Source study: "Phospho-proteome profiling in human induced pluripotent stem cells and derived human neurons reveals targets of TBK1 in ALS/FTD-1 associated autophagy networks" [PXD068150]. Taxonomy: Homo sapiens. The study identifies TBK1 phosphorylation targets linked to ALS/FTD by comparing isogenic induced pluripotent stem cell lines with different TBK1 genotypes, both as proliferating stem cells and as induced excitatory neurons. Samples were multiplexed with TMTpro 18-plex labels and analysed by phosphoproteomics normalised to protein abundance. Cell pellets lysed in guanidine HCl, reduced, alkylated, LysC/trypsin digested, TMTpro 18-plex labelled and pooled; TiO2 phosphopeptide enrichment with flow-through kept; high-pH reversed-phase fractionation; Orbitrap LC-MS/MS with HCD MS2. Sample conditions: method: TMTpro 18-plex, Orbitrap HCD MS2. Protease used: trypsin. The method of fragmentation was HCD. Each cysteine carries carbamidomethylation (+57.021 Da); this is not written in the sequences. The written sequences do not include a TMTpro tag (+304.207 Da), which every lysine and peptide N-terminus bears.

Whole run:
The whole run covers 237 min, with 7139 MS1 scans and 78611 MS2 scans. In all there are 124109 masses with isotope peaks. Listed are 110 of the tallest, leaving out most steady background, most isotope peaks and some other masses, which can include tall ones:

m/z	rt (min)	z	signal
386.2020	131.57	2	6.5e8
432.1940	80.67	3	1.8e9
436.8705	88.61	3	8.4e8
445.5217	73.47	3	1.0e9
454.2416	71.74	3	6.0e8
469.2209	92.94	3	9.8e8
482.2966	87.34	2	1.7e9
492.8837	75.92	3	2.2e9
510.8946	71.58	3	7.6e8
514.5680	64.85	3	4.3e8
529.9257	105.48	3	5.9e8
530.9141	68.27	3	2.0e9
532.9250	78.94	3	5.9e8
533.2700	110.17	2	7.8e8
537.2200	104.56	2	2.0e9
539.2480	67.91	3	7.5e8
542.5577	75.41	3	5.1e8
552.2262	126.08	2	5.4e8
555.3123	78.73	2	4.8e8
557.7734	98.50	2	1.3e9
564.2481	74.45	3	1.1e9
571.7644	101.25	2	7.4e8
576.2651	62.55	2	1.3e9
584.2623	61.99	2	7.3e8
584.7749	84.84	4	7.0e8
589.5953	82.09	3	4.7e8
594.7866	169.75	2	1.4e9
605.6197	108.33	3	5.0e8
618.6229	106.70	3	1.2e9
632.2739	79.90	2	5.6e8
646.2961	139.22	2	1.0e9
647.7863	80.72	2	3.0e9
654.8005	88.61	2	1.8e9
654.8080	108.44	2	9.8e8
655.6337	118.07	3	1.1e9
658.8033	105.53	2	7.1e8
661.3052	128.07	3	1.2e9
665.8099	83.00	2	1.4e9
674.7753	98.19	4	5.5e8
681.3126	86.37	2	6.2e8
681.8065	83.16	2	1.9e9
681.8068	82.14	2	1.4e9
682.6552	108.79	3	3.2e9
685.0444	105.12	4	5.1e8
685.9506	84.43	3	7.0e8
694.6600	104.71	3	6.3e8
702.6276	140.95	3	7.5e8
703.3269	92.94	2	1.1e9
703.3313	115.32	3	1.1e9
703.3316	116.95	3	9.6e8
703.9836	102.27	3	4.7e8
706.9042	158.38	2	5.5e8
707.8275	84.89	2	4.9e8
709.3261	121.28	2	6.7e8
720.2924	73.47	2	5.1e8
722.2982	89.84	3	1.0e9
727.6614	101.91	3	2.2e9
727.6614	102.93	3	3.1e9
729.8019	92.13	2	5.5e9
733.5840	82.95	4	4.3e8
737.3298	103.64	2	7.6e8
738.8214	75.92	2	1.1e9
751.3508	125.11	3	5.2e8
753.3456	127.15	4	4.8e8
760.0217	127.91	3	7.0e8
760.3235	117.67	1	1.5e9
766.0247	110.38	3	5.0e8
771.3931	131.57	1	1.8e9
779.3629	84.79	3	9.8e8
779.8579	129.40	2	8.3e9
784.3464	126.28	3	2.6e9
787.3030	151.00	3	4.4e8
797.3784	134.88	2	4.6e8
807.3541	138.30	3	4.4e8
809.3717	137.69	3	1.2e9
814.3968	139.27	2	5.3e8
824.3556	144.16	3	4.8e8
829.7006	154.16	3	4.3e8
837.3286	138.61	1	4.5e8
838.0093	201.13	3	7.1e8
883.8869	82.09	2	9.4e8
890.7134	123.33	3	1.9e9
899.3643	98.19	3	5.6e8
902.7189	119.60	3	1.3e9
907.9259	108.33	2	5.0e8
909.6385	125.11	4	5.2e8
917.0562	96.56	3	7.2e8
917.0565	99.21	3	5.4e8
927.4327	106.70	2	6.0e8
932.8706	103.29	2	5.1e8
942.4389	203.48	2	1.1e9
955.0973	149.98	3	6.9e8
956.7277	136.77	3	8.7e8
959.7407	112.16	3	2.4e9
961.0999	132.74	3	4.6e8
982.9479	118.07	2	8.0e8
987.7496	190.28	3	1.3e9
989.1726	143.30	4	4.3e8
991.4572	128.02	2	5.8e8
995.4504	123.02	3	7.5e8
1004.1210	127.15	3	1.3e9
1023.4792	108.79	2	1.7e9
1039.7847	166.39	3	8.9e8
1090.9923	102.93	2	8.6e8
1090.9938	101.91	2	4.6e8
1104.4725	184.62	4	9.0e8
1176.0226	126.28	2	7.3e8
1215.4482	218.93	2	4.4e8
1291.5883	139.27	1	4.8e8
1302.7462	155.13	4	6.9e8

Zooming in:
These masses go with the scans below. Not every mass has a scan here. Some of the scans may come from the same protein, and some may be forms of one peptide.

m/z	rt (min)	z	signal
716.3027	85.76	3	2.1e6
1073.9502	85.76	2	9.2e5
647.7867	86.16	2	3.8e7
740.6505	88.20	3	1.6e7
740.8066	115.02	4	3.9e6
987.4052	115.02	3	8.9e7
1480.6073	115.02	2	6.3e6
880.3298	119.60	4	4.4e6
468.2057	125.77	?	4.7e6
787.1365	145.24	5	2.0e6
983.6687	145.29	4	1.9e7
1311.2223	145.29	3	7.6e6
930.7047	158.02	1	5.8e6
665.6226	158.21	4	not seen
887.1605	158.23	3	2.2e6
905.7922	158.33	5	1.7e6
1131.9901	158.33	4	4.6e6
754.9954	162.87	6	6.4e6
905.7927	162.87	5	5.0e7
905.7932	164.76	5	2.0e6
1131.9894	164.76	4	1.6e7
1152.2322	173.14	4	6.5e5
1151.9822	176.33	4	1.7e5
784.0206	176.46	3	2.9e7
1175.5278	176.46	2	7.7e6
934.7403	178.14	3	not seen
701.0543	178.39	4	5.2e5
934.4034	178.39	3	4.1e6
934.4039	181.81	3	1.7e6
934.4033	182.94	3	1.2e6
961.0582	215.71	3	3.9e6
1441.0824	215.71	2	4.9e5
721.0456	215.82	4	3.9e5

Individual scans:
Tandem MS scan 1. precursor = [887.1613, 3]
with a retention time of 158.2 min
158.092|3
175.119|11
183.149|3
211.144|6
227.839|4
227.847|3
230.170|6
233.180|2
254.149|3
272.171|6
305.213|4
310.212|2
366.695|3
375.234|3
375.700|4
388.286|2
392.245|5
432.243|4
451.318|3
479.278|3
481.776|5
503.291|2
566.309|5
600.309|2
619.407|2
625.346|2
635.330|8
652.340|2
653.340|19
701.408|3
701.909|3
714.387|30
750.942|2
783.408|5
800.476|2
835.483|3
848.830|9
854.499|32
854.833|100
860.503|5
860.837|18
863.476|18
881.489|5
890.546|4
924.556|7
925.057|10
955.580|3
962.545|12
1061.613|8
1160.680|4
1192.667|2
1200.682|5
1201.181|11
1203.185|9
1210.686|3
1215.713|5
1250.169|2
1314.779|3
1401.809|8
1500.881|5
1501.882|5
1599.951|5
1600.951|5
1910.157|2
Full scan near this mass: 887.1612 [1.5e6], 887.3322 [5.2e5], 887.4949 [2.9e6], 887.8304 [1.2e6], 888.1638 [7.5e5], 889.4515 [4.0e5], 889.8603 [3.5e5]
Labelled peaks:
158.09 → y1-NH3
175.12 → y1
183.15 → internal PL-CO
211.14 → internal PL
305.21 → cleaved tag
310.21 → internal PLV
375.23 → y3
392.25 → b1
479.28 → b2
503.29 → y4
566.31 → b3
600.31 → y5-NH3
619.41 → internal SVK
625.35 → a4
635.33 → b4-H2O
653.34 → b4
701.41 → y10-H3PO4^2
701.91 → y10-H3PO4^2 isotope
714.39 → y6
750.94 → y11-H3PO4^2
783.41 → y7-H3PO4
800.48 → y12-H3PO4^2
835.48 → a6
854.50 → prec-H3PO4^3
863.48 → b6
881.49 → prec-NH3^3
924.56 → b13-H3PO4^2
925.06 → b13-H3PO4^2 isotope
962.55 → b7
1061.61 → b8
1160.68 → b9
1215.71 → y8-H3PO4
1314.78 → y9-H3PO4
1401.81 → y10-H3PO4
1500.88 → y11-H3PO4
1501.88 → y11-H3PO4 isotope
1599.95 → y12-H3PO4
1600.95 → y12-H3PO4 isotope
Suggested sequence: SSSSPLVVVSVKS(+79.97)PNQSLR
Estimated confidence: 99%
From: RAD51-associated protein 1 (RAD51AP1, Q96B01)

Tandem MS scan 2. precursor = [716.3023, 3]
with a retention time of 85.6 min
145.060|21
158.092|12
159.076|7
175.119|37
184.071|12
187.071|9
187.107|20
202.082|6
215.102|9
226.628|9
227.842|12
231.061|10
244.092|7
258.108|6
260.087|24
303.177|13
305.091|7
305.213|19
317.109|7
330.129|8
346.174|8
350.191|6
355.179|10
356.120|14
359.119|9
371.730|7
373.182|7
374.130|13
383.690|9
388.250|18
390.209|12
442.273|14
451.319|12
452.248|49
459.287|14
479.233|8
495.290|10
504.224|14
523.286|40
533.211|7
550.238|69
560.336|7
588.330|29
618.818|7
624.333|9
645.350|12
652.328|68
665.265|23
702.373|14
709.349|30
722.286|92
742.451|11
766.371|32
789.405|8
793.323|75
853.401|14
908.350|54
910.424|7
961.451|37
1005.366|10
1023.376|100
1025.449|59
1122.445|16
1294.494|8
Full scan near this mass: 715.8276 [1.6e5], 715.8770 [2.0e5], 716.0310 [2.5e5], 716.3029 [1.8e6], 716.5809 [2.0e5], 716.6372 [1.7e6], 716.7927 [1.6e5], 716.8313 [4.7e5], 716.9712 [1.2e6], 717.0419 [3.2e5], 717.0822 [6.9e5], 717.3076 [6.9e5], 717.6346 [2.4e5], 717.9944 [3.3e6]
Labelled peaks:
145.06 → internal GS
158.09 → y1-NH3
159.08 → internal EG-CO
175.12 → y1
184.07 → internal GGS-H2O
187.07 → internal EG
187.11 → internal DV-CO
202.08 → internal GGS
215.10 → internal DV
231.06 → internal DD
244.09 → internal EGG
258.11 → internal AEG
260.09 → internal SGD
303.18 → y3
305.09 → internal CSG
305.21 → cleaved tag
317.11 → internal GSGD
330.13 → internal DVD
359.12 → internal DDAG
373.18 → y4-NH3
390.21 → y4
452.25 → b1
459.29 → b2-CH4SO
495.29 → a2
523.29 → b2
533.21 → y5-NH3
550.24 → y5
588.33 → b3-CH4SO
624.33 → a3
645.35 → b4-CH4SO
652.33 → b3
665.27 → y6
702.37 → b5-CH4SO
709.35 → b4
722.29 → y7
766.37 → b5
789.41 → b6-CH4SO
793.32 → y8
853.40 → b6
908.35 → y9
910.42 → b7
961.45 → b8-CH4SO
1005.37 → y10-H2O
1023.38 → y10
1025.45 → b8
1122.45 → y11
1294.49 → y13
Suggested sequence: M(+15.99)AEGGSGDVDDAGDCSGAR
Estimated confidence: 99%
From: Armadillo repeat-containing X-linked protein 3 (ARMCX3, Q9UH62)

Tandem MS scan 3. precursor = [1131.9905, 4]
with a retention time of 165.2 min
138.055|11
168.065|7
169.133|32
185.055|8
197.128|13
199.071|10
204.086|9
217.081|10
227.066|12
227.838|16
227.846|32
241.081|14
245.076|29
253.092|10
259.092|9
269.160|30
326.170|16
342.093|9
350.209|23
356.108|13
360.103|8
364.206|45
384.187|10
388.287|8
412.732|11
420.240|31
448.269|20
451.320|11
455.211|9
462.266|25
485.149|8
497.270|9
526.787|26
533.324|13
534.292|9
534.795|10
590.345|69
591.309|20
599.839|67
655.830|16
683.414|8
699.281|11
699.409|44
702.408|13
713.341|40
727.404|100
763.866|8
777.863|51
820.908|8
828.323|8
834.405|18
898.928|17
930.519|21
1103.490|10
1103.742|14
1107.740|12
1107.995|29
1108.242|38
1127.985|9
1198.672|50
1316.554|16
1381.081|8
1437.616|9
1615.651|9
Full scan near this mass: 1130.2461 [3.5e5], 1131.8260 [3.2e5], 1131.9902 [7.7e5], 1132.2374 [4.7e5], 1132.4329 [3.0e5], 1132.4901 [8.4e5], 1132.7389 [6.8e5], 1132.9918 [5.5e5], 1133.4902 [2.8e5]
Labelled peaks:
169.13 → internal PV-CO
197.13 → internal PV
199.07 → internal ES-H2O
217.08 → internal ES
227.07 → internal ED-H2O
241.08 → internal EE-H2O
245.08 → internal ED
253.09 → internal DH
259.09 → internal EE
269.16 → y2
326.17 → internal PVE
342.09 → internal DED-H2O
360.10 → internal DED
364.21 → b4^2
384.19 → y3
412.73 → b5^2
420.24 → b1
455.21 → internal PVEE
462.27 → b6^2
497.27 → y4
526.79 → b7^2
533.32 → b2
590.35 → b3
591.31 → b8^2
599.84 → y8^2
655.83 → b9^2
699.28 → internal PVEEED
699.41 → a4
702.41 → internal DPGK
713.34 → b10^2
727.40 → b4
777.86 → b11^2
820.91 → y12-H3PO4^2
834.41 → b12^2
898.93 → b13^2
930.52 → internal PGKDLD
1198.67 → y8
Suggested sequence: DLGHPVEEEDELESGDQEDEDDES(+79.97)EDPGKDLDHI
Estimated confidence: 85%
Also possible: DLGHPVEEEDELES(+79.97)GDQEDEDDESEDPGKDLDHI 15%
From: General vesicular transport factor p115 (USO1, O60763)

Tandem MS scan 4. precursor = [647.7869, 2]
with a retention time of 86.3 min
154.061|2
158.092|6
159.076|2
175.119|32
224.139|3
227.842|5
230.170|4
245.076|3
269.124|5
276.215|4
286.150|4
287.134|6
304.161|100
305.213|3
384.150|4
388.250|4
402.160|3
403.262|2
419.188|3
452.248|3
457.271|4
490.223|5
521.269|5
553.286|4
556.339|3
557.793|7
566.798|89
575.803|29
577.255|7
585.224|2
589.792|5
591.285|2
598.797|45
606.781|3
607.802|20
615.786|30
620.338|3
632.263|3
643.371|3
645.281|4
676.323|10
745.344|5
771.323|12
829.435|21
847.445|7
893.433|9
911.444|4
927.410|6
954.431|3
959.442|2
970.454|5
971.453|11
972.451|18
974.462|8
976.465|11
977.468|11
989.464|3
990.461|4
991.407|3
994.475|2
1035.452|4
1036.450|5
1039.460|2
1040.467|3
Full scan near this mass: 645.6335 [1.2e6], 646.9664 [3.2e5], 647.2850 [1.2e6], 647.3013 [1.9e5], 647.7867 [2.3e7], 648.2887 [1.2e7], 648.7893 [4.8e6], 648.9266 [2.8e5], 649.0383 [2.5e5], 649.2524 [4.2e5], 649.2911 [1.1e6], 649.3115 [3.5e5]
Labelled peaks:
158.09 → y1-NH3
175.12 → y1
286.15 → y2-H2O
287.13 → y2-NH3
304.16 → y2
305.21 → cleaved tag
402.16 → y3-NH3
419.19 → y3
452.25 → b1
490.22 → y4
521.27 → b2-H3PO4
577.26 → y5
598.80 → prec-H3PO4^2
615.79 → prec-CH4SO^2
620.34 → b3-H3PO4
676.32 → y6
745.34 → y7-H3PO4
893.43 → b6-H3PO4
927.41 → b6-CH4SO
991.41 → b6
Suggested sequence: M(+15.99)S(+79.97)VSADER
Estimated confidence: 99%
From: Zinc finger and BTB domain-containing protein 1 (ZBTB1, Q9Y2K1)

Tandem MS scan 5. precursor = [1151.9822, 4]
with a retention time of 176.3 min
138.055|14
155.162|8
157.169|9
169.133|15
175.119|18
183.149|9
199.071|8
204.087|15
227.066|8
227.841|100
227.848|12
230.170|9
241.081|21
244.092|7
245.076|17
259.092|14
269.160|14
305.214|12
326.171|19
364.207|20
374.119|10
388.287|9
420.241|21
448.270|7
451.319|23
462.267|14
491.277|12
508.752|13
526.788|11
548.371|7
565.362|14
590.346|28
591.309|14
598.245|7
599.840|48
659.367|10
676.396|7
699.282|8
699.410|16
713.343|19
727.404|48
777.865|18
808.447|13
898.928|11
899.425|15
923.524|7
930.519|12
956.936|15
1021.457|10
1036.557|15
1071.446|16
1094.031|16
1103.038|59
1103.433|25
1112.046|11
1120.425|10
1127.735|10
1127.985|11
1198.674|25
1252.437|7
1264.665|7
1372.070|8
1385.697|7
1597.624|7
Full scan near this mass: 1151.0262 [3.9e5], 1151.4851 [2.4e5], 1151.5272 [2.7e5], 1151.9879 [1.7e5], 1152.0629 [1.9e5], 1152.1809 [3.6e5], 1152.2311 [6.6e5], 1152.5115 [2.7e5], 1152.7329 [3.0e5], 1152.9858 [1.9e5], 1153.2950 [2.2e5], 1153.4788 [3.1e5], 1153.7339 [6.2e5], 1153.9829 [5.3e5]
Relative to scan 3, this peptide measures about 79.97 Da heavier. The peaks in common include that scan's b7^2, b8^2, b10^2, b11^2, b13^2, y2, y8 and y8^2.
Labelled peaks:
269.16 → y2
305.21 → cleaved tag
326.17 → internal PVE
364.21 → b4^2
374.12 → internal EED
420.24 → b1
462.27 → b6^2
526.79 → b7^2
590.35 → b3
591.31 → b8^2
599.84 → y8^2
699.28 → internal PVEEED
699.41 → a4
713.34 → b10^2
727.40 → b4
777.87 → b11^2
898.93 → b13^2
899.43 → b13^2 isotope
923.52 → b6
930.52 → internal PGKDLD
1198.67 → y8
1597.62 → b25-H3PO4^2
Suggested sequence: DLGHPVEEEDELES(+79.97)GDQEDEDDES(+79.97)EDPGKDLDHI
Estimated confidence: 90%
From: General vesicular transport factor p115 (USO1, O60763)

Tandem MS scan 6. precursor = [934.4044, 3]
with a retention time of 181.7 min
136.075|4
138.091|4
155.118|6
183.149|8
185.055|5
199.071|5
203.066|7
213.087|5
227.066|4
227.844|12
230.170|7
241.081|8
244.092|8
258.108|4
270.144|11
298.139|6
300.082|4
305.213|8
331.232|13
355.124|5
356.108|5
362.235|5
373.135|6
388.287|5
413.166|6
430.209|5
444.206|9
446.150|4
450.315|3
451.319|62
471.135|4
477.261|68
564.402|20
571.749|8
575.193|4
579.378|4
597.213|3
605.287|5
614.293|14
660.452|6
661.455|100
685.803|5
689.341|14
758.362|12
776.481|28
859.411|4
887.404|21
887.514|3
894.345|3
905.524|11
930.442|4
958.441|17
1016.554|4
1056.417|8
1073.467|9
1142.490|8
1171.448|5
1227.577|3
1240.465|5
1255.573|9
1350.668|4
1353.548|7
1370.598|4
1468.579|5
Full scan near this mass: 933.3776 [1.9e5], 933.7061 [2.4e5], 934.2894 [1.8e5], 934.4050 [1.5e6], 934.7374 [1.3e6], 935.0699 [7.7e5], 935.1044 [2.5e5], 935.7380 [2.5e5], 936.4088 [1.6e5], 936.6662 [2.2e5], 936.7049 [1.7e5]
Labelled peaks:
185.06 → internal DS-H2O
203.07 → internal DS
213.09 → internal DP
244.09 → internal DQ
258.11 → internal QE
305.21 → cleaved tag
331.23 → y3^2
355.12 → internal DQE-H2O
362.24 → b1
373.14 → internal DQE
446.15 → internal DSDQ
451.32 → y1
477.26 → b2
564.40 → y2
661.46 → y3
689.34 → b4
758.36 → b5-H3PO4
776.48 → y4
887.40 → b6-H3PO4
887.51 → y5-H2O
905.52 → y5
958.44 → b7-H3PO4
1016.55 → y6-NH3
1056.42 → b7
1073.47 → b8-H3PO4
1171.45 → b8
1240.47 → b9-H3PO4
1350.67 → y9
1353.55 → b10-H3PO4
1468.58 → b11-H3PO4
Suggested sequence: GDPDS(+79.97)EADS(+79.97)IDSDQEDPLK
Estimated confidence: 99%
From: KAT8 regulatory NSL complex subunit 2 (KANSL2, Q9H9L4)

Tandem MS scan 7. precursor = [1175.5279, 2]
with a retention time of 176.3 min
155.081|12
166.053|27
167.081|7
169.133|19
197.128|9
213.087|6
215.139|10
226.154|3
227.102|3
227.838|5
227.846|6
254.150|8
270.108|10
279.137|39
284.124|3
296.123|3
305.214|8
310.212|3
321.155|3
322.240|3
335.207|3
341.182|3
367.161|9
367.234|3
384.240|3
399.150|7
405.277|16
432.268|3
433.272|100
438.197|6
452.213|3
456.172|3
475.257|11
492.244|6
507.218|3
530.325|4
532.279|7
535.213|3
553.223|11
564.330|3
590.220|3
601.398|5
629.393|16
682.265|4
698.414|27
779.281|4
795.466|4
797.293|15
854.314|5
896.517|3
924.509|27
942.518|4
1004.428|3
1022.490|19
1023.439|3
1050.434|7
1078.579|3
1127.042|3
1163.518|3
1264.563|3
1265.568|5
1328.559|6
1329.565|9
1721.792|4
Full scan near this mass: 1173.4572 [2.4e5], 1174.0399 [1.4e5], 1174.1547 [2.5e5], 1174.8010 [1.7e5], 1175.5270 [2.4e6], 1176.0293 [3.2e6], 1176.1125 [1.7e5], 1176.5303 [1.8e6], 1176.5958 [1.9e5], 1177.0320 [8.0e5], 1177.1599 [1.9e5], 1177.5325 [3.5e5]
Labelled peaks:
155.08 → internal PG
166.05 → y1
169.13 → internal PV-CO
197.13 → internal PV
213.09 → internal PD
215.14 → y2-CH4SO
227.10 → internal PE
254.15 → internal GPV
270.11 → internal GPD
279.14 → y2
284.12 → internal EPG
305.21 → cleaved tag
310.21 → internal PVL
367.16 → internal PGPD
367.23 → internal GPVL
399.15 → internal PDAD
405.28 → a1
433.27 → b1
438.20 → internal PGPDA
475.26 → y4
530.33 → b2
532.28 → y5
553.22 → internal PGPDAD
590.22 → internal PVS(+79.97)PE
601.40 → a3
629.39 → b3
698.41 → b4-H3PO4
795.47 → b5-H3PO4
924.51 → b6-H3PO4
1022.49 → b6
1078.58 → b8-H3PO4
1264.56 → y13-CH4SO
1328.56 → y13
1329.57 → y13 isotope
Suggested sequence: QPVS(+79.97)PEPGPDADEDGPVLM(+15.99)
Estimated confidence: 99%
From: Thiosulfate sulfurtransferase/rhodanese-like domain-containing protein 2 (TSTD2, Q5T7W7)

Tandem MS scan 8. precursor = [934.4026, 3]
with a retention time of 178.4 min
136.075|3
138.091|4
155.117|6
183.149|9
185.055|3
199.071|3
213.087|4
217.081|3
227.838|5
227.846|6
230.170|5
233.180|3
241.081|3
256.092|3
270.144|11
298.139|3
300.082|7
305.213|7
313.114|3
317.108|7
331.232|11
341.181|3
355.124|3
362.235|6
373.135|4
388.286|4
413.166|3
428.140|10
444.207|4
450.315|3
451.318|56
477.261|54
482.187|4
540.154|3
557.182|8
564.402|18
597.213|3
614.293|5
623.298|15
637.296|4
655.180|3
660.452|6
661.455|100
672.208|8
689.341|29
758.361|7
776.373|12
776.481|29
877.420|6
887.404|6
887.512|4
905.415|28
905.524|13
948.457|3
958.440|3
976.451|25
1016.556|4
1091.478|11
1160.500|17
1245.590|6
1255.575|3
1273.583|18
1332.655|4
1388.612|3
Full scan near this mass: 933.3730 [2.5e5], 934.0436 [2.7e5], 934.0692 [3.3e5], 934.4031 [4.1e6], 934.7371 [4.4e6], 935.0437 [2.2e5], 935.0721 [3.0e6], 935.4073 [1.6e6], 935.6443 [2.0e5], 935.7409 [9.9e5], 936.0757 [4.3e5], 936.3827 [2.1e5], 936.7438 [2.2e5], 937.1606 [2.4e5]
The same precursor as scan 6, but 3 min earlier. A modification may sit on another residue here, which would move the fragments between the two sites. The peaks in common include that scan's b2, b4, y1, y2, y3, y3^2, y4 and y5.
Labelled peaks:
199.07 → internal SE-H2O
213.09 → internal DP
217.08 → internal SE
305.21 → cleaved tag
331.23 → y3^2
355.12 → internal DQE-H2O
362.24 → b1
373.14 → internal DQE
451.32 → y1
477.26 → b2
564.40 → y2
661.46 → y3
689.34 → b4
758.36 → b5-H2O
776.37 → b5
776.48 → y4
877.42 → a6
887.40 → b6-H2O
887.51 → y5-H2O
905.42 → b6
905.52 → y5
948.46 → a7
958.44 → b7-H2O
976.45 → b7
1016.56 → y6-NH3
1091.48 → b8
1160.50 → b9-H3PO4
1273.58 → b10-H3PO4
1332.66 → y9-H3PO4
1388.61 → b11-H3PO4
Suggested sequence: GDPDSEADS(+79.97)IDS(+79.97)DQEDPLK
Estimated confidence: 99%
From: KAT8 regulatory NSL complex subunit 2 (KANSL2, Q9H9L4)

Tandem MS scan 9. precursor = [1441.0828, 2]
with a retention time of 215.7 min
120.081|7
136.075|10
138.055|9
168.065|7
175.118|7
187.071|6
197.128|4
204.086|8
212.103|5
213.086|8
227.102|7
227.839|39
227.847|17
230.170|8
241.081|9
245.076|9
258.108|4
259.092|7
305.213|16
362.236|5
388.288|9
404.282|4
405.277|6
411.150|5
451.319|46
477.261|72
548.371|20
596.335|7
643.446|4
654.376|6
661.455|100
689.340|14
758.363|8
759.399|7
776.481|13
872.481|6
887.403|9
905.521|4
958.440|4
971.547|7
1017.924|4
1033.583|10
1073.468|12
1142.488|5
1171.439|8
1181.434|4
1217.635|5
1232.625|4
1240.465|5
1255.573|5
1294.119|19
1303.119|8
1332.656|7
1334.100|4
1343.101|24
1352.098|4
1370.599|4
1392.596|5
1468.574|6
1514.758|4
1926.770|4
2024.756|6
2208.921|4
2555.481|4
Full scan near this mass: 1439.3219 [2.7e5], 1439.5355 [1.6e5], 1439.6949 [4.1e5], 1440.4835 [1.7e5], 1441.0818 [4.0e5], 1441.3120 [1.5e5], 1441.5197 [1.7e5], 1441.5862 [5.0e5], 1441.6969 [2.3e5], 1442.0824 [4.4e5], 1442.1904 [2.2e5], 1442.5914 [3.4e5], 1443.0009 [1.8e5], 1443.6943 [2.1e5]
Compared with scan 6, the neutral mass is about 79.96 Da heavier. Shared peaks include scan 6's b1, b2, b4, b8, y1, y3, y4 and y5.
Labelled peaks:
187.07 → internal AD
213.09 → internal DP
245.08 → internal ED
258.11 → internal QE
305.21 → cleaved tag
362.24 → b1
451.32 → y1
477.26 → b2
643.45 → y3-H2O
661.46 → y3
689.34 → b4
758.36 → b5-H3PO4
776.48 → y4
887.40 → b6-H3PO4
905.52 → y5
958.44 → b7-H3PO4
1033.58 → y6
1073.47 → b8-H3PO4
1171.44 → b8
1217.64 → y8-H3PO4
1240.47 → b9-H3PO4
1332.66 → y9-H3PO4
1468.57 → b11-H3PO4
Suggested sequence: GDPDS(+79.97)EADS(+79.97)IDS(+79.97)DQEDPLK
Estimated confidence: 98%
From: KAT8 regulatory NSL complex subunit 2 (KANSL2, Q9H9L4)

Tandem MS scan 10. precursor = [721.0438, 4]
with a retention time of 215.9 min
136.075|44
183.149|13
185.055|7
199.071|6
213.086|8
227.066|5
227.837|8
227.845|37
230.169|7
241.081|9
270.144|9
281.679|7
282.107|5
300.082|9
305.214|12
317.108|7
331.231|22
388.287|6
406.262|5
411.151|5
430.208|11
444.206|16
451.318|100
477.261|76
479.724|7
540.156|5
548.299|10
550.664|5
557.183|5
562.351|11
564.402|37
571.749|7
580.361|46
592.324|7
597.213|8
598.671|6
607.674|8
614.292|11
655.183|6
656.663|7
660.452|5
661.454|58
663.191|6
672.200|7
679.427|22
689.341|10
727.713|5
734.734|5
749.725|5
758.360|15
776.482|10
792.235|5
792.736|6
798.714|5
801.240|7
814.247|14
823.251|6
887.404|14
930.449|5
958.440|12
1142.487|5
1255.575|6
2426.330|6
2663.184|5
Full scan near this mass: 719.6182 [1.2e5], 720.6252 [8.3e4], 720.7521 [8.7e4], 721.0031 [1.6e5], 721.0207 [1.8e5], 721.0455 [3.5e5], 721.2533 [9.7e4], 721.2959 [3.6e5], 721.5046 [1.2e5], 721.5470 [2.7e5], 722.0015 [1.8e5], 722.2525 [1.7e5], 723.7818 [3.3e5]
Same neutral mass as scan 9, in a different charge state and at about the same time. Shared peaks include that scan's b2, b4, y1, y3 and y4.
Labelled peaks:
213.09 → internal DP
305.21 → cleaved tag
331.23 → y3^2
451.32 → y1
477.26 → b2
564.40 → y2
661.45 → y3
689.34 → b4
758.36 → b5-H3PO4
776.48 → y4
887.40 → b6-H3PO4
958.44 → b7-H3PO4
Suggested sequence: GDPDS(+79.97)EADS(+79.97)IDS(+79.97)DQEDPLK
Estimated confidence: 98%
From: KAT8 regulatory NSL complex subunit 2 (KANSL2, Q9H9L4)

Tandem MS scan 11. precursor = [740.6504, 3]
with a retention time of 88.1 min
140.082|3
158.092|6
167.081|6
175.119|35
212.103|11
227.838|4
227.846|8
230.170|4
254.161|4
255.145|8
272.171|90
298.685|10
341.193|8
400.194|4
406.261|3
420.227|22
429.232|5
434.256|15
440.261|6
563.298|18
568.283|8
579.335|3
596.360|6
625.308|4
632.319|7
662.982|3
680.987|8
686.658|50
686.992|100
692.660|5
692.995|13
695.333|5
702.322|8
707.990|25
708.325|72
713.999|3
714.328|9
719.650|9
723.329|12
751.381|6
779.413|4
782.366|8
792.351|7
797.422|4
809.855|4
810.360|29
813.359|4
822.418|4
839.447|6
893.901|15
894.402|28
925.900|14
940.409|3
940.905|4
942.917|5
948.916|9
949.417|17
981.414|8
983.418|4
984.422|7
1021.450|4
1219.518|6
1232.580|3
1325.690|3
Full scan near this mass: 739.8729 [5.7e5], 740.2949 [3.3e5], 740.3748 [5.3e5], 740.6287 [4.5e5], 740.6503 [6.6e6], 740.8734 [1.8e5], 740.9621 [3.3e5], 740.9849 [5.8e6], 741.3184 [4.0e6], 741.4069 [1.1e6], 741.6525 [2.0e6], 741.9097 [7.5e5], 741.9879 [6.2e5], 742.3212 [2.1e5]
Labelled peaks:
158.09 → y1-NH3
175.12 → y1
254.16 → y2-H2O
255.15 → y2-NH3
272.17 → y2
298.69 → y5-H3PO4^2
341.19 → y3-H3PO4
400.19 → internal AGDR
406.26 → a1
420.23 → y8-H3PO4^2
434.26 → b1
440.26 → y4-H3PO4
563.30 → b2
596.36 → y5-H3PO4
695.33 → a3
707.99 → prec-H3PO4^3
723.33 → b3
782.37 → a4
792.35 → b4-H2O
810.36 → b4
839.45 → y8-H3PO4
925.90 → b14-H3PO4^2
1021.45 → b6
1219.52 → b8-CH4SO
Suggested sequence: EECSPNM(+15.99)DAGDRVS(+79.97)PR
Estimated confidence: 99%
From: Ras-related protein Rab-20 (RAB20, Q9NX57)

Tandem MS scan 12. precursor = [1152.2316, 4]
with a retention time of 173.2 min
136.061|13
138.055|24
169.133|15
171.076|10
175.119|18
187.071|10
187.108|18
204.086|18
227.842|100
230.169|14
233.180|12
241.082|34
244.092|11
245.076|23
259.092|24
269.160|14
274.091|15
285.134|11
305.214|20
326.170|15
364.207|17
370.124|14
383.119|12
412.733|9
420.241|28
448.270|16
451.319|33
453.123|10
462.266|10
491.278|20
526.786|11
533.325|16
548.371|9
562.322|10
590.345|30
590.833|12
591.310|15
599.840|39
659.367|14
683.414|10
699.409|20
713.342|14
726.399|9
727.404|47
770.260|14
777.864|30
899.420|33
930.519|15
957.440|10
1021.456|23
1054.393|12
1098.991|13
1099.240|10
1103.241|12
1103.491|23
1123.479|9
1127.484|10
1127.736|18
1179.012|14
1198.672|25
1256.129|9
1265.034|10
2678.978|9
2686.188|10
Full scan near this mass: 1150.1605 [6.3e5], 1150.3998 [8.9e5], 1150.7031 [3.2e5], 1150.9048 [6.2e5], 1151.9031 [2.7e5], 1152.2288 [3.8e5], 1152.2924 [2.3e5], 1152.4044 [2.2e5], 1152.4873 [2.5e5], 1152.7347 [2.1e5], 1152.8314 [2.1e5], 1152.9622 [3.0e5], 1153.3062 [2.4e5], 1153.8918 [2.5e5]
Labelled peaks:
269.16 → y2
305.21 → cleaved tag
326.17 → internal PVE
364.21 → b4^2
412.73 → b5^2
420.24 → b1
462.27 → b6^2
526.79 → b7^2
533.33 → b2
590.35 → b3
590.83 → y8-H2O^2
591.31 → b8^2
599.84 → y8^2
699.41 → a4
713.34 → b10^2
727.40 → b4
777.86 → b11^2
930.52 → internal PGKDLD
1123.48 → b17-H2O^2
1127.48 → prec-H3PO4^4
1127.74 → prec-H3PO4^4 isotope
1198.67 → y8
Suggested sequence: DLGHPVEEEDELES(+79.97)GDQEDEDDES(+79.97)EDPGKDLDHI with an M+1 precursor
Estimated confidence: 90%
From: General vesicular transport factor p115 (USO1, O60763)

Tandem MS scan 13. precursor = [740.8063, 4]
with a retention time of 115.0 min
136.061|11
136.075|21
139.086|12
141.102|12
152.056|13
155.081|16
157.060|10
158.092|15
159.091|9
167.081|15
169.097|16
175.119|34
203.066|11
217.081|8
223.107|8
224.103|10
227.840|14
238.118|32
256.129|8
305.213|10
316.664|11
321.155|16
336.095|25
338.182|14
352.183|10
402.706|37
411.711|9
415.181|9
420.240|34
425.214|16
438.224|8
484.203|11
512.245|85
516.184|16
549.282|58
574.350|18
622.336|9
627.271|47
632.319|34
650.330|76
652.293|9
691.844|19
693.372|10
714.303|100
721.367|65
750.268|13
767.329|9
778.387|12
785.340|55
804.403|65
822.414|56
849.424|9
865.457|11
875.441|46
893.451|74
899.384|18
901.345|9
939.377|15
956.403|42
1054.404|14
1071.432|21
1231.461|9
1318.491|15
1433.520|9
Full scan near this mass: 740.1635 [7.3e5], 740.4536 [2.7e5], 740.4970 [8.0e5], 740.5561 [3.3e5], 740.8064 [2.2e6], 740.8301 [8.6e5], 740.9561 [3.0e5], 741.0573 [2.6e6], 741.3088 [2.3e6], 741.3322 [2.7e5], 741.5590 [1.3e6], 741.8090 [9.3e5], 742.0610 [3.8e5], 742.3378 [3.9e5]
Labelled peaks:
136.08 → immonium Y
141.10 → internal AP-CO
158.09 → y1-NH3
169.10 → internal AP
175.12 → y1
203.07 → internal DS
217.08 → internal TD
305.21 → cleaved tag
321.16 → y2-NH3
336.10 → internal PAS(+79.97)
338.18 → y2
415.18 → internal PTTD
420.24 → b1
425.21 → y3
512.25 → y4
549.28 → b2
622.34 → a3
627.27 → y5
632.32 → b3-H2O
650.33 → b3
693.37 → a4
714.30 → y6
721.37 → b4
767.33 → y7-H2O
785.34 → y7
804.40 → b5-H2O
822.41 → b5
865.46 → a6
875.44 → b6-H2O
893.45 → b6
899.38 → y8
901.35 → y17-H3PO4^2
939.38 → y9-NH3
956.40 → y9
1054.40 → y10-NH3
1071.43 → y10
1231.46 → y11
1318.49 → y12
1433.52 → y13
Suggested sequence: DETATAPAS(+79.97)PTTDSCDGNASDSSYR
Estimated confidence: 90%
Also possible: DETATAPASPT(+79.97)TDSCDGNASDSSYR 5%
From: FYVE, RhoGEF and PH domain-containing protein 4 (FGD4, Q96M96)

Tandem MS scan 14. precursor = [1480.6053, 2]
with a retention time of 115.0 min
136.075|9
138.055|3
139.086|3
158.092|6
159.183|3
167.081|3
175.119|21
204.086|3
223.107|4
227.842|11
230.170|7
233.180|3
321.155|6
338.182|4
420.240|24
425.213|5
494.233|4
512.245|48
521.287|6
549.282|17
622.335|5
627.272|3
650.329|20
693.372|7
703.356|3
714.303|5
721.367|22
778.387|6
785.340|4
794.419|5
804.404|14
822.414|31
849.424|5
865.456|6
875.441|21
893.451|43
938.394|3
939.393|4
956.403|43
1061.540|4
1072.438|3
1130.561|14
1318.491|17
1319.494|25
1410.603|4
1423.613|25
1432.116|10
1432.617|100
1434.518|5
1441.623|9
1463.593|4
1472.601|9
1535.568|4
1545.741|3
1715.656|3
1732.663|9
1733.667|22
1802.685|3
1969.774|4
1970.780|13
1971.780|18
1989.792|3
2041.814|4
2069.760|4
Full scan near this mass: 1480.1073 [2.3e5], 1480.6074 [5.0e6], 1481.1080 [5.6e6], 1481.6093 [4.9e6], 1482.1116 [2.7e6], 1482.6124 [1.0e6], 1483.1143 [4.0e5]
The same neutral mass as scan 13, at another charge and at about the same time. Recurring here: scan 13's y2, y3, y4, y5, y6, y7, y9 and y12.
Labelled peaks:
136.08 → immonium Y
158.09 → y1-NH3
175.12 → y1
321.16 → y2-NH3
338.18 → y2
420.24 → b1
425.21 → y3
494.23 → y4-H2O
512.25 → y4
521.29 → a2
549.28 → b2
622.34 → a3
627.27 → y5
650.33 → b3
693.37 → a4
703.36 → b4-H2O
714.30 → y6
721.37 → b4
785.34 → y7
794.42 → a5
804.40 → b5-H2O
822.41 → b5
865.46 → a6
875.44 → b6-H2O
893.45 → b6
938.39 → y9-H2O
956.40 → y9
1061.54 → b8
1130.56 → b9-H3PO4
1318.49 → y12
1319.49 → y12 isotope
1732.66 → y16
1969.77 → y19-H3PO4
Suggested sequence: DETATAPAS(+79.97)PTTDSCDGNASDSSYR
Estimated confidence: 99%
From: FYVE, RhoGEF and PH domain-containing protein 4 (FGD4, Q96M96)

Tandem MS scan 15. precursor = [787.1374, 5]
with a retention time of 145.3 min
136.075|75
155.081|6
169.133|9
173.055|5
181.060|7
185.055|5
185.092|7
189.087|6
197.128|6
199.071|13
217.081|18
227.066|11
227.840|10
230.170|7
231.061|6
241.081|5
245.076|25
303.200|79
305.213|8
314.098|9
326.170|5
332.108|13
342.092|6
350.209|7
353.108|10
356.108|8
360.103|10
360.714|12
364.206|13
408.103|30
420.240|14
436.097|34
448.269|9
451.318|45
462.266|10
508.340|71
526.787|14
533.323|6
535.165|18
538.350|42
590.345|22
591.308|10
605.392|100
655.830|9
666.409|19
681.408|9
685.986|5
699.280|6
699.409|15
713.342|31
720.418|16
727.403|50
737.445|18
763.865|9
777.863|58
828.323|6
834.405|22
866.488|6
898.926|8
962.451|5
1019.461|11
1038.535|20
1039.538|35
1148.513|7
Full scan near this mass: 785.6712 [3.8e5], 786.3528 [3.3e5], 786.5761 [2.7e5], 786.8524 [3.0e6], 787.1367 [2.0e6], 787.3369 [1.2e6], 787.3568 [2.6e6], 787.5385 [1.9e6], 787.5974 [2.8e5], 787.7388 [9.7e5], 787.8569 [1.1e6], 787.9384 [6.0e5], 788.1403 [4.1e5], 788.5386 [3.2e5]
Against scan 3, this peptide measures about 593.28 Da lighter. Shared peaks include scan 3's b6^2, b7^2, b8^2, b9^2, b10^2, b11^2, b12^2 and b13^2. Moved by the same mass, divided by the ion's charge: that scan's y8 to 605.39 (y3 here), y8^2 to 303.20 (y3^2 here).
Labelled peaks:
155.08 → internal PG
169.13 → internal PV-CO
173.06 → internal GD
189.09 → internal ES-CO
197.13 → internal PV
199.07 → internal ES-H2O
217.08 → internal ES
227.07 → internal ED-H2O
231.06 → internal DD
245.08 → internal ED
303.20 → y3^2
305.21 → cleaved tag
314.10 → internal DES-H2O
326.17 → internal PVE
332.11 → internal DES
342.09 → internal DED-H2O
360.10 → internal DED
360.71 → y4^2
364.21 → b4^2
420.24 → b1
451.32 → y1
462.27 → b6^2
508.34 → y2
526.79 → b7^2
533.32 → b2
590.35 → b3
591.31 → b8^2
605.39 → y3
655.83 → b9^2
699.28 → internal PVEEED
699.41 → a4
713.34 → b10^2
720.42 → y4
727.40 → b4
777.86 → b11^2
834.41 → b12^2
898.93 → b13^2
1019.46 → b16-H3PO4^2
Suggested sequence: DLGHPVEEEDELES(+79.97)GDQEDEDDESEDPGK
Estimated confidence: 85%
Also possible: DLGHPVEEEDELESGDQEDEDDES(+79.97)EDPGK 10%
From: General vesicular transport factor p115 (USO1, O60763)

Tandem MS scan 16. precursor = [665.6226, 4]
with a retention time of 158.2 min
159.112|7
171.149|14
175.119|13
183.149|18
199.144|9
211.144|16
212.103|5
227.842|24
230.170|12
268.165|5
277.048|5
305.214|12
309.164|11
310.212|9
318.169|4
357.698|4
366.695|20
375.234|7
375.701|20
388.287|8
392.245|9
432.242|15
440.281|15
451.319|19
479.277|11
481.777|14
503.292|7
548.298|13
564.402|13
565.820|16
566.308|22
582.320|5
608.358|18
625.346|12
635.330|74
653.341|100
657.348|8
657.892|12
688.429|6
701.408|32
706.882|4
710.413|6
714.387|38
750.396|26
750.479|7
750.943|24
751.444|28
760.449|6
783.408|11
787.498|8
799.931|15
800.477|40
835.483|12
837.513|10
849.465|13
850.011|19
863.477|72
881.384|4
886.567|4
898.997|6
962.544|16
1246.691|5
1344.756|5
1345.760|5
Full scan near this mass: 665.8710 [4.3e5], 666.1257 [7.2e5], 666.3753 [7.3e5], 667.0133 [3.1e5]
Same neutral mass as scan 1, in a different charge state and at about the same time. Shared peaks include scan 1's b3, b4, b6, b7, y1, y3, y4 and y6.
Labelled peaks:
171.15 → internal VV-CO
175.12 → y1
183.15 → internal PL-CO
199.14 → internal VV
211.14 → internal PL
212.10 → internal PN
305.21 → cleaved tag
310.21 → internal PLV
357.70 → y6^2
375.23 → y3
392.25 → b1
479.28 → b2
503.29 → y4
548.30 → b3-H2O
566.31 → b3
608.36 → y8-H3PO4^2
625.35 → a4
635.33 → b4-H2O
653.34 → b4
657.35 → y8^2
657.89 → y9-H3PO4^2
701.41 → y10-H3PO4^2
706.88 → y9^2
714.39 → y6
750.40 → b5
750.94 → y11-H3PO4^2
751.44 → y11-H3PO4^2 isotope
783.41 → y7-H3PO4
799.93 → y11^2
800.48 → y12-H3PO4^2
835.48 → a6
849.47 → y12^2
850.01 → y13-H3PO4^2
863.48 → b6
881.38 → y7
899.00 → y13^2
962.54 → b7
Suggested sequence: SSSSPLVVVSVKS(+79.97)PNQSLR
Estimated confidence: 99%
From: RAD51-associated protein 1 (RAD51AP1, Q96B01)

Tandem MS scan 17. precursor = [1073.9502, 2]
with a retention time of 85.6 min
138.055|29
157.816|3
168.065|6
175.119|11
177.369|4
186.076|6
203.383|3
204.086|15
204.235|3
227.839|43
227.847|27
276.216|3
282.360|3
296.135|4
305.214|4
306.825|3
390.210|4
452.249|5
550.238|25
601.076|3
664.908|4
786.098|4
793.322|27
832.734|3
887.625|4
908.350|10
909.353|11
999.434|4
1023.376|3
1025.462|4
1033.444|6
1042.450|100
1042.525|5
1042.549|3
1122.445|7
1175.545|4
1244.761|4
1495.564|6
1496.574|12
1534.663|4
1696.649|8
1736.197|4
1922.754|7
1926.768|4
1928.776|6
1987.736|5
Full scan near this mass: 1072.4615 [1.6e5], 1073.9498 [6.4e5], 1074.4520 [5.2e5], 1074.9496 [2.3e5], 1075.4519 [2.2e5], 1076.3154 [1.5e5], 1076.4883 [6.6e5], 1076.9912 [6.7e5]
The same neutral mass as scan 2, in a different charge state and at about the same time. Shared peaks include scan 2's b1, y1, y4, y5, y8, y9, y10 and y11.
Labelled peaks:
175.12 → y1
305.21 → cleaved tag
390.21 → y4
452.25 → b1
550.24 → y5
793.32 → y8
908.35 → y9
909.35 → y9 isotope
1023.38 → y10
1122.45 → y11
1175.55 → b10-CH4SO
1495.56 → y16
Suggested sequence: M(+15.99)AEGGSGDVDDAGDCSGAR
Estimated confidence: 99%
From: Armadillo repeat-containing X-linked protein 3 (ARMCX3, Q9UH62)

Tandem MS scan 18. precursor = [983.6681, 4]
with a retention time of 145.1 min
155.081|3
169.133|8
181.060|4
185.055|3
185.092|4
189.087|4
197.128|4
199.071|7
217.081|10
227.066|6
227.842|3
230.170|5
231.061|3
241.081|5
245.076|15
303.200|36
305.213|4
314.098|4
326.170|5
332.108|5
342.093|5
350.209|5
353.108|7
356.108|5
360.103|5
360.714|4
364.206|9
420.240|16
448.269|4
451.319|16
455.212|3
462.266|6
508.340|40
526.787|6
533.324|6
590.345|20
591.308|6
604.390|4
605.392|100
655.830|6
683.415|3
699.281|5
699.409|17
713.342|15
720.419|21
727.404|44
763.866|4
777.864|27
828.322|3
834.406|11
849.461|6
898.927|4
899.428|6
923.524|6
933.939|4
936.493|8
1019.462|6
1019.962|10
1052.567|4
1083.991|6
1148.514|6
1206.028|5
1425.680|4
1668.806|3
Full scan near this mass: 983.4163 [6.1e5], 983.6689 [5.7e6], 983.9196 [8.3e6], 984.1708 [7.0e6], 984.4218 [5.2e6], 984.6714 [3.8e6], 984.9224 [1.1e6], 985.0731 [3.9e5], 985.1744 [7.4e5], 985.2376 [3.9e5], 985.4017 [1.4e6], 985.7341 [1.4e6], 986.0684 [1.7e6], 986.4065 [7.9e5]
Same neutral mass as scan 15, in a different charge state and at about the same time. Shared peaks include scan 15's b12^2, b13^2, y1, y2, y3, y3^2, y4 and y4^2.
Labelled peaks:
155.08 → internal PG
169.13 → internal PV-CO
189.09 → internal ES-CO
197.13 → internal PV
199.07 → internal ES-H2O
217.08 → internal ES
227.07 → internal ED-H2O
231.06 → internal DD
245.08 → internal ED
303.20 → y3^2
305.21 → cleaved tag
314.10 → internal DES-H2O
326.17 → internal PVE
332.11 → internal DES
342.09 → internal DED-H2O
360.10 → internal DED
360.71 → y4^2
364.21 → b4^2
420.24 → b1
451.32 → y1
455.21 → internal PVEE
462.27 → b6^2
508.34 → y2
526.79 → b7^2
533.32 → b2
590.35 → b3
591.31 → b8^2
605.39 → y3
655.83 → b9^2
699.28 → internal PVEEED
699.41 → a4
713.34 → b10^2
720.42 → y4
727.40 → b4
777.86 → b11^2
834.41 → b12^2
849.46 → y5
898.93 → b13^2
899.43 → b13^2 isotope
923.52 → b6
936.49 → y6
1019.46 → b16-H3PO4^2
1019.96 → b16-H3PO4^2 isotope
1052.57 → b7
1425.68 → b10
Suggested sequence: DLGHPVEEEDELES(+79.97)GDQEDEDDESEDPGK
Estimated confidence: 98%
From: General vesicular transport factor p115 (USO1, O60763)

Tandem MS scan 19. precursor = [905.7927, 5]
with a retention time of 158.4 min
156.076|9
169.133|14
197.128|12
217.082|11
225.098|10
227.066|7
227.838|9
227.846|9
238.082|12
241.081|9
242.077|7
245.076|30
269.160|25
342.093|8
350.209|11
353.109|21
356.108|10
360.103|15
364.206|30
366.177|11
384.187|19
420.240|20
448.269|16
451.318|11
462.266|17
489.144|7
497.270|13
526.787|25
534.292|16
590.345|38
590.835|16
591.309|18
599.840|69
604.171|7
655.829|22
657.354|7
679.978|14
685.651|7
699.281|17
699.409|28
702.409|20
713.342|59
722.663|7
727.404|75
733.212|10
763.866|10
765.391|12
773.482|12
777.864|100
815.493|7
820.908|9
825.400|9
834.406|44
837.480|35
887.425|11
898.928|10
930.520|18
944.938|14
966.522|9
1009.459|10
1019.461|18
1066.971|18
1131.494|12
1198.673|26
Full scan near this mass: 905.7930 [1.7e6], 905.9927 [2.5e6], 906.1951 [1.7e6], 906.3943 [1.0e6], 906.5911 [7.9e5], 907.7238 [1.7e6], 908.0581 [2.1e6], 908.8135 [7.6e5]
The same neutral mass as scan 3, at another charge, but 7 min earlier. A modification may sit on another residue here, which would move the fragments between the two sites. Shared peaks include that scan's b11^2, b12^2, b13^2, y2, y3, y4, y8 and y8^2.
Labelled peaks:
169.13 → internal PV-CO
197.13 → internal PV
217.08 → internal ES
227.07 → internal ED-H2O
245.08 → internal ED
269.16 → y2
342.09 → internal DED-H2O
360.10 → internal DED
364.21 → b4^2
366.18 → y3-H2O
384.19 → y3
420.24 → b1
462.27 → b6^2
489.14 → internal EDED
497.27 → y4
526.79 → b7^2
590.35 → b3
590.84 → y8-H2O^2
591.31 → b8^2
599.84 → y8^2
655.83 → b9^2
657.35 → y9^2
699.28 → internal PVEEED
699.41 → a4
702.41 → internal DPGK
713.34 → b10^2
727.40 → b4
765.39 → y11^2
777.86 → b11^2
815.49 → internal PGKDL
820.91 → y12-H2O^2
825.40 → b12-H2O^2
834.41 → b12^2
887.43 → y13^2
898.93 → b13^2
930.52 → internal PGKDLD
944.94 → y14^2
1009.46 → y15^2
1019.46 → b16-H3PO4^2
1066.97 → y16^2
1131.49 → y17^2
1198.67 → y8
Suggested sequence: DLGHPVEEEDELES(+79.97)GDQEDEDDESEDPGKDLDHI
Estimated confidence: 99%
From: General vesicular transport factor p115 (USO1, O60763)

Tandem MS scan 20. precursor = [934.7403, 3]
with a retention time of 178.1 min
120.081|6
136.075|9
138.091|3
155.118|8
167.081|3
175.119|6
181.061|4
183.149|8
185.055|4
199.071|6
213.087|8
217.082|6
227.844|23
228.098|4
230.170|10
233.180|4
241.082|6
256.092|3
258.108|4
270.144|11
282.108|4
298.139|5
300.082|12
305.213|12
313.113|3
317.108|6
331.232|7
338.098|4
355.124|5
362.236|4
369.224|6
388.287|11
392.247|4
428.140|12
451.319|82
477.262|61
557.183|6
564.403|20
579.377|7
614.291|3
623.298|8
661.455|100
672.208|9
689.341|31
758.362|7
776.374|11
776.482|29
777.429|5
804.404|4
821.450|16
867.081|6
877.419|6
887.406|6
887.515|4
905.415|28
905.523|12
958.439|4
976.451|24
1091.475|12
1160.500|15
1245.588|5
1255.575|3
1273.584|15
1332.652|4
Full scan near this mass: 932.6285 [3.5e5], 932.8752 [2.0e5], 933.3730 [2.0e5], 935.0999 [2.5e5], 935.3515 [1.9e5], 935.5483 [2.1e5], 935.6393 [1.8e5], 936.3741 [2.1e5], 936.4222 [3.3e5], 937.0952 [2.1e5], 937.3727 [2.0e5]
Labelled peaks:
199.07 → internal SE-H2O
213.09 → internal DP
217.08 → internal SE
258.11 → internal QE
305.21 → cleaved tag
331.23 → y3^2
362.24 → b1
451.32 → y1
477.26 → b2
564.40 → y2
661.46 → y3
689.34 → b4
758.36 → b5-H2O
776.37 → b5
776.48 → y4
877.42 → a6
887.41 → b6-H2O
887.52 → y5-H2O
905.42 → b6
905.52 → y5
958.44 → b7-H2O
976.45 → b7
1091.48 → b8
1160.50 → b9-H3PO4
1273.58 → b10-H3PO4
1332.65 → y9-H3PO4
Suggested sequence: GDPDSEADS(+79.97)IDS(+79.97)DQEDPLK with an M+1 precursor
Estimated confidence: 99%
From: KAT8 regulatory NSL complex subunit 2 (KANSL2, Q9H9L4)

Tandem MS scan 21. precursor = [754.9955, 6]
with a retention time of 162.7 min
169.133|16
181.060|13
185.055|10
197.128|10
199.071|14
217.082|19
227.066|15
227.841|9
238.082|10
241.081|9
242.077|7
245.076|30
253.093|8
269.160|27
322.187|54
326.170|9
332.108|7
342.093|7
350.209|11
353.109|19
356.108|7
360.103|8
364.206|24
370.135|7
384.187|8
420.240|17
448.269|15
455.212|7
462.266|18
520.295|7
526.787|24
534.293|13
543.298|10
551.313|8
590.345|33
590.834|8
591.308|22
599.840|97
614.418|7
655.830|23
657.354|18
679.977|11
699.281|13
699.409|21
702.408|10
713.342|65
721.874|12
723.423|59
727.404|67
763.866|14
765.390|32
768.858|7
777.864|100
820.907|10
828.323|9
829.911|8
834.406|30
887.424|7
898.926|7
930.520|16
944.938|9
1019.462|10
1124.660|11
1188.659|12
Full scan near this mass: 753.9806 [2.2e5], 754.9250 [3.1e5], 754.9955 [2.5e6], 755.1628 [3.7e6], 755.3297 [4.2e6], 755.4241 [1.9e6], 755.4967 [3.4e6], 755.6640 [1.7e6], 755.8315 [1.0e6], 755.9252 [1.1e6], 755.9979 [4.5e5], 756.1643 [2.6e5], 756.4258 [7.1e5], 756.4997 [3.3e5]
Same neutral mass as scan 19, in a different charge state, but 4 min later. Recurring here: that scan's b13^2, y2, y3, y8^2, y9^2, y11^2, y13^2 and y14^2.
Labelled peaks:
169.13 → internal PV-CO
197.13 → internal PV
199.07 → internal ES-H2O
217.08 → internal ES
227.07 → internal ED-H2O
245.08 → internal ED
253.09 → internal DH
269.16 → y2
326.17 → internal PVE
332.11 → internal DES
342.09 → internal DED-H2O
360.10 → internal DED
364.21 → b4^2
384.19 → y3
420.24 → b1
455.21 → internal PVEE
462.27 → b6^2
526.79 → b7^2
551.31 → y7^2
590.35 → b3
590.83 → y8-H2O^2
591.31 → b8^2
599.84 → y8^2
655.83 → b9^2
657.35 → y9^2
699.28 → internal PVEEED
699.41 → a4
702.41 → internal DPGK
713.34 → b10^2
721.87 → y10^2
727.40 → b4
765.39 → y11^2
768.86 → b11-H2O^2
777.86 → b11^2
820.91 → y12-H2O^2
829.91 → y12^2
834.41 → b12^2
887.42 → y13^2
898.93 → b13^2
930.52 → internal PGKDLD
944.94 → y14^2
1019.46 → b16-H3PO4^2
Suggested sequence: DLGHPVEEEDELES(+79.97)GDQEDEDDESEDPGKDLDHI
Estimated confidence: 99%
From: General vesicular transport factor p115 (USO1, O60763)

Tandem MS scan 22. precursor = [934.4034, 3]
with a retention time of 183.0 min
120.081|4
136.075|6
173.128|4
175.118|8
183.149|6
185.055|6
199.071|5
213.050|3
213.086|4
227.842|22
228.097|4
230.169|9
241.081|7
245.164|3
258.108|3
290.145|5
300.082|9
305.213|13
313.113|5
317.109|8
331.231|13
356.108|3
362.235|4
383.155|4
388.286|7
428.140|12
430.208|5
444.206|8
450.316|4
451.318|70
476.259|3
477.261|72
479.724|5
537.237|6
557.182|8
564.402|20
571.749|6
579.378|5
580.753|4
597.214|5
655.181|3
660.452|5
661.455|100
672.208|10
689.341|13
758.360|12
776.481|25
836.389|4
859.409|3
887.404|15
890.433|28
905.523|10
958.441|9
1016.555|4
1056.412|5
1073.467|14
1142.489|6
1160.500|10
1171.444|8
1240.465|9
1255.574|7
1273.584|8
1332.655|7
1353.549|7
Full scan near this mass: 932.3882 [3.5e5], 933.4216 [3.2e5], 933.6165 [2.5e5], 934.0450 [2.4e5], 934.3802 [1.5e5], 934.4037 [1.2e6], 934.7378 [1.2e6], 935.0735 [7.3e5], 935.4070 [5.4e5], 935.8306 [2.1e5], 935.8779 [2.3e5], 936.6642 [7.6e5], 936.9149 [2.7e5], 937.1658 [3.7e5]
The same precursor as scan 8, but 5 min later. A modification may sit on another residue here, which would move the fragments between the two sites. The peaks in common include scan 8's b2, b4, y1, y2, y3, y3^2, y4 and y5.
Labelled peaks:
213.09 → internal DP
258.11 → internal QE
305.21 → cleaved tag
331.23 → y3^2
362.24 → b1
451.32 → y1
477.26 → b2
564.40 → y2
661.46 → y3
689.34 → b4
758.36 → b5-H3PO4
776.48 → y4
887.40 → b6-H3PO4
905.52 → y5
958.44 → b7-H3PO4
1016.56 → y6-NH3
1056.41 → b7
1073.47 → b8-H3PO4
1160.50 → b9-H3PO4
1171.44 → b8
1240.47 → b9-H2O
1273.58 → b10-H3PO4
1332.66 → y9-H3PO4
1353.55 → b10-H2O
Suggested sequence: GDPDS(+79.97)EADSIDS(+79.97)DQEDPLK
Estimated confidence: 99%
From: KAT8 regulatory NSL complex subunit 2 (KANSL2, Q9H9L4)

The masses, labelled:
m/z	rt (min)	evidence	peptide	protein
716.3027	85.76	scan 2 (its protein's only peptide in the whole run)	M(+15.99)AEGGSGDVDDAGDCSGAR	ARMCX3 (rests on one peptide)
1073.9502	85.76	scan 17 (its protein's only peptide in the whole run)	M(+15.99)AEGGSGDVDDAGDCSGAR	ARMCX3 (rests on one peptide)
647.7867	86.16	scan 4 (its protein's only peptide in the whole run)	M(+15.99)S(+79.97)VSADER	ZBTB1 (rests on one peptide)
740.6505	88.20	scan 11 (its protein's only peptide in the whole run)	EECSPNM(+15.99)DAGDRVS(+79.97)PR	RAB20 (rests on one peptide)
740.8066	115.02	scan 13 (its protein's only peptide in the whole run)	DETATAPAS(+79.97)PTTDSCDGNASDSSYR (site uncertain)	FGD4 (rests on one peptide)
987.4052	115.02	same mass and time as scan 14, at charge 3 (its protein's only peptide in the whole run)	DETATAPAS(+79.97)PTTDSCDGNASDSSYR	FGD4 (rests on one peptide)
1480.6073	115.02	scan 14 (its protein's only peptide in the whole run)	DETATAPAS(+79.97)PTTDSCDGNASDSSYR	FGD4 (rests on one peptide)
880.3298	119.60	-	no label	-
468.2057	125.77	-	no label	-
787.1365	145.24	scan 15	DLGHPVEEEDELES(+79.97)GDQEDEDDESEDPGK (site uncertain)	USO1
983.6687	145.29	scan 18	DLGHPVEEEDELES(+79.97)GDQEDEDDESEDPGK	USO1
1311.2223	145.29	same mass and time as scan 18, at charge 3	DLGHPVEEEDELES(+79.97)GDQEDEDDESEDPGK	USO1
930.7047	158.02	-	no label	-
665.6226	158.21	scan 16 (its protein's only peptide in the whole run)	SSSSPLVVVSVKS(+79.97)PNQSLR	RAD51AP1 (rests on one peptide)
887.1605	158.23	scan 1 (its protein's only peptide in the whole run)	SSSSPLVVVSVKS(+79.97)PNQSLR	RAD51AP1 (rests on one peptide)
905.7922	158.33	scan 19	DLGHPVEEEDELES(+79.97)GDQEDEDDESEDPGKDLDHI	USO1
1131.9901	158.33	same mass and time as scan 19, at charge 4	DLGHPVEEEDELES(+79.97)GDQEDEDDESEDPGKDLDHI	USO1
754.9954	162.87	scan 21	DLGHPVEEEDELES(+79.97)GDQEDEDDESEDPGKDLDHI	USO1
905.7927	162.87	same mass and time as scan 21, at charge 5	DLGHPVEEEDELES(+79.97)GDQEDEDDESEDPGKDLDHI	USO1
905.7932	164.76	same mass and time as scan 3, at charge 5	DLGHPVEEEDELESGDQEDEDDES(+79.97)EDPGKDLDHI (site uncertain)	USO1
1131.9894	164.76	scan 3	DLGHPVEEEDELESGDQEDEDDES(+79.97)EDPGKDLDHI (site uncertain)	USO1
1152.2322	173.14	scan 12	DLGHPVEEEDELES(+79.97)GDQEDEDDES(+79.97)EDPGKDLDHI with an M+1 precursor	USO1
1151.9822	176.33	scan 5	DLGHPVEEEDELES(+79.97)GDQEDEDDES(+79.97)EDPGKDLDHI	USO1
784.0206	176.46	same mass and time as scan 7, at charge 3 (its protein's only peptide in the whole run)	QPVS(+79.97)PEPGPDADEDGPVLM(+15.99)	TSTD2 (rests on one peptide)
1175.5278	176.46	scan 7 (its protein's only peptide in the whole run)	QPVS(+79.97)PEPGPDADEDGPVLM(+15.99)	TSTD2 (rests on one peptide)
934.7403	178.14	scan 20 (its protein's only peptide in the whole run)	GDPDSEADS(+79.97)IDS(+79.97)DQEDPLK with an M+1 precursor	KANSL2 (rests on one peptide)
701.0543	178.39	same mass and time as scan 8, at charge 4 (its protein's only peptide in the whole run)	GDPDSEADS(+79.97)IDS(+79.97)DQEDPLK	KANSL2 (rests on one peptide)
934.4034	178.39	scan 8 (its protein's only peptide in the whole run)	GDPDSEADS(+79.97)IDS(+79.97)DQEDPLK	KANSL2 (rests on one peptide)
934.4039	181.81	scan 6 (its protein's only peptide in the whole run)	GDPDS(+79.97)EADS(+79.97)IDSDQEDPLK	KANSL2 (rests on one peptide)
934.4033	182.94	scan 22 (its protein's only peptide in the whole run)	GDPDS(+79.97)EADSIDS(+79.97)DQEDPLK	KANSL2 (rests on one peptide)
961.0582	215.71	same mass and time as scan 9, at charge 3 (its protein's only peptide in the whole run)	GDPDS(+79.97)EADS(+79.97)IDS(+79.97)DQEDPLK	KANSL2 (rests on one peptide)
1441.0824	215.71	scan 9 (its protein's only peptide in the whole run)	GDPDS(+79.97)EADS(+79.97)IDS(+79.97)DQEDPLK	KANSL2 (rests on one peptide)
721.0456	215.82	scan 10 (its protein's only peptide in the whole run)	GDPDS(+79.97)EADS(+79.97)IDS(+79.97)DQEDPLK	KANSL2 (rests on one peptide)

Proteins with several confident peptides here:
- Scans 3, 5, 12, 15, 18, 19 and 21: 2 peptides of General vesicular transport factor p115 (USO1, O60763). These scans cover residues 929-962 of its 962 residues.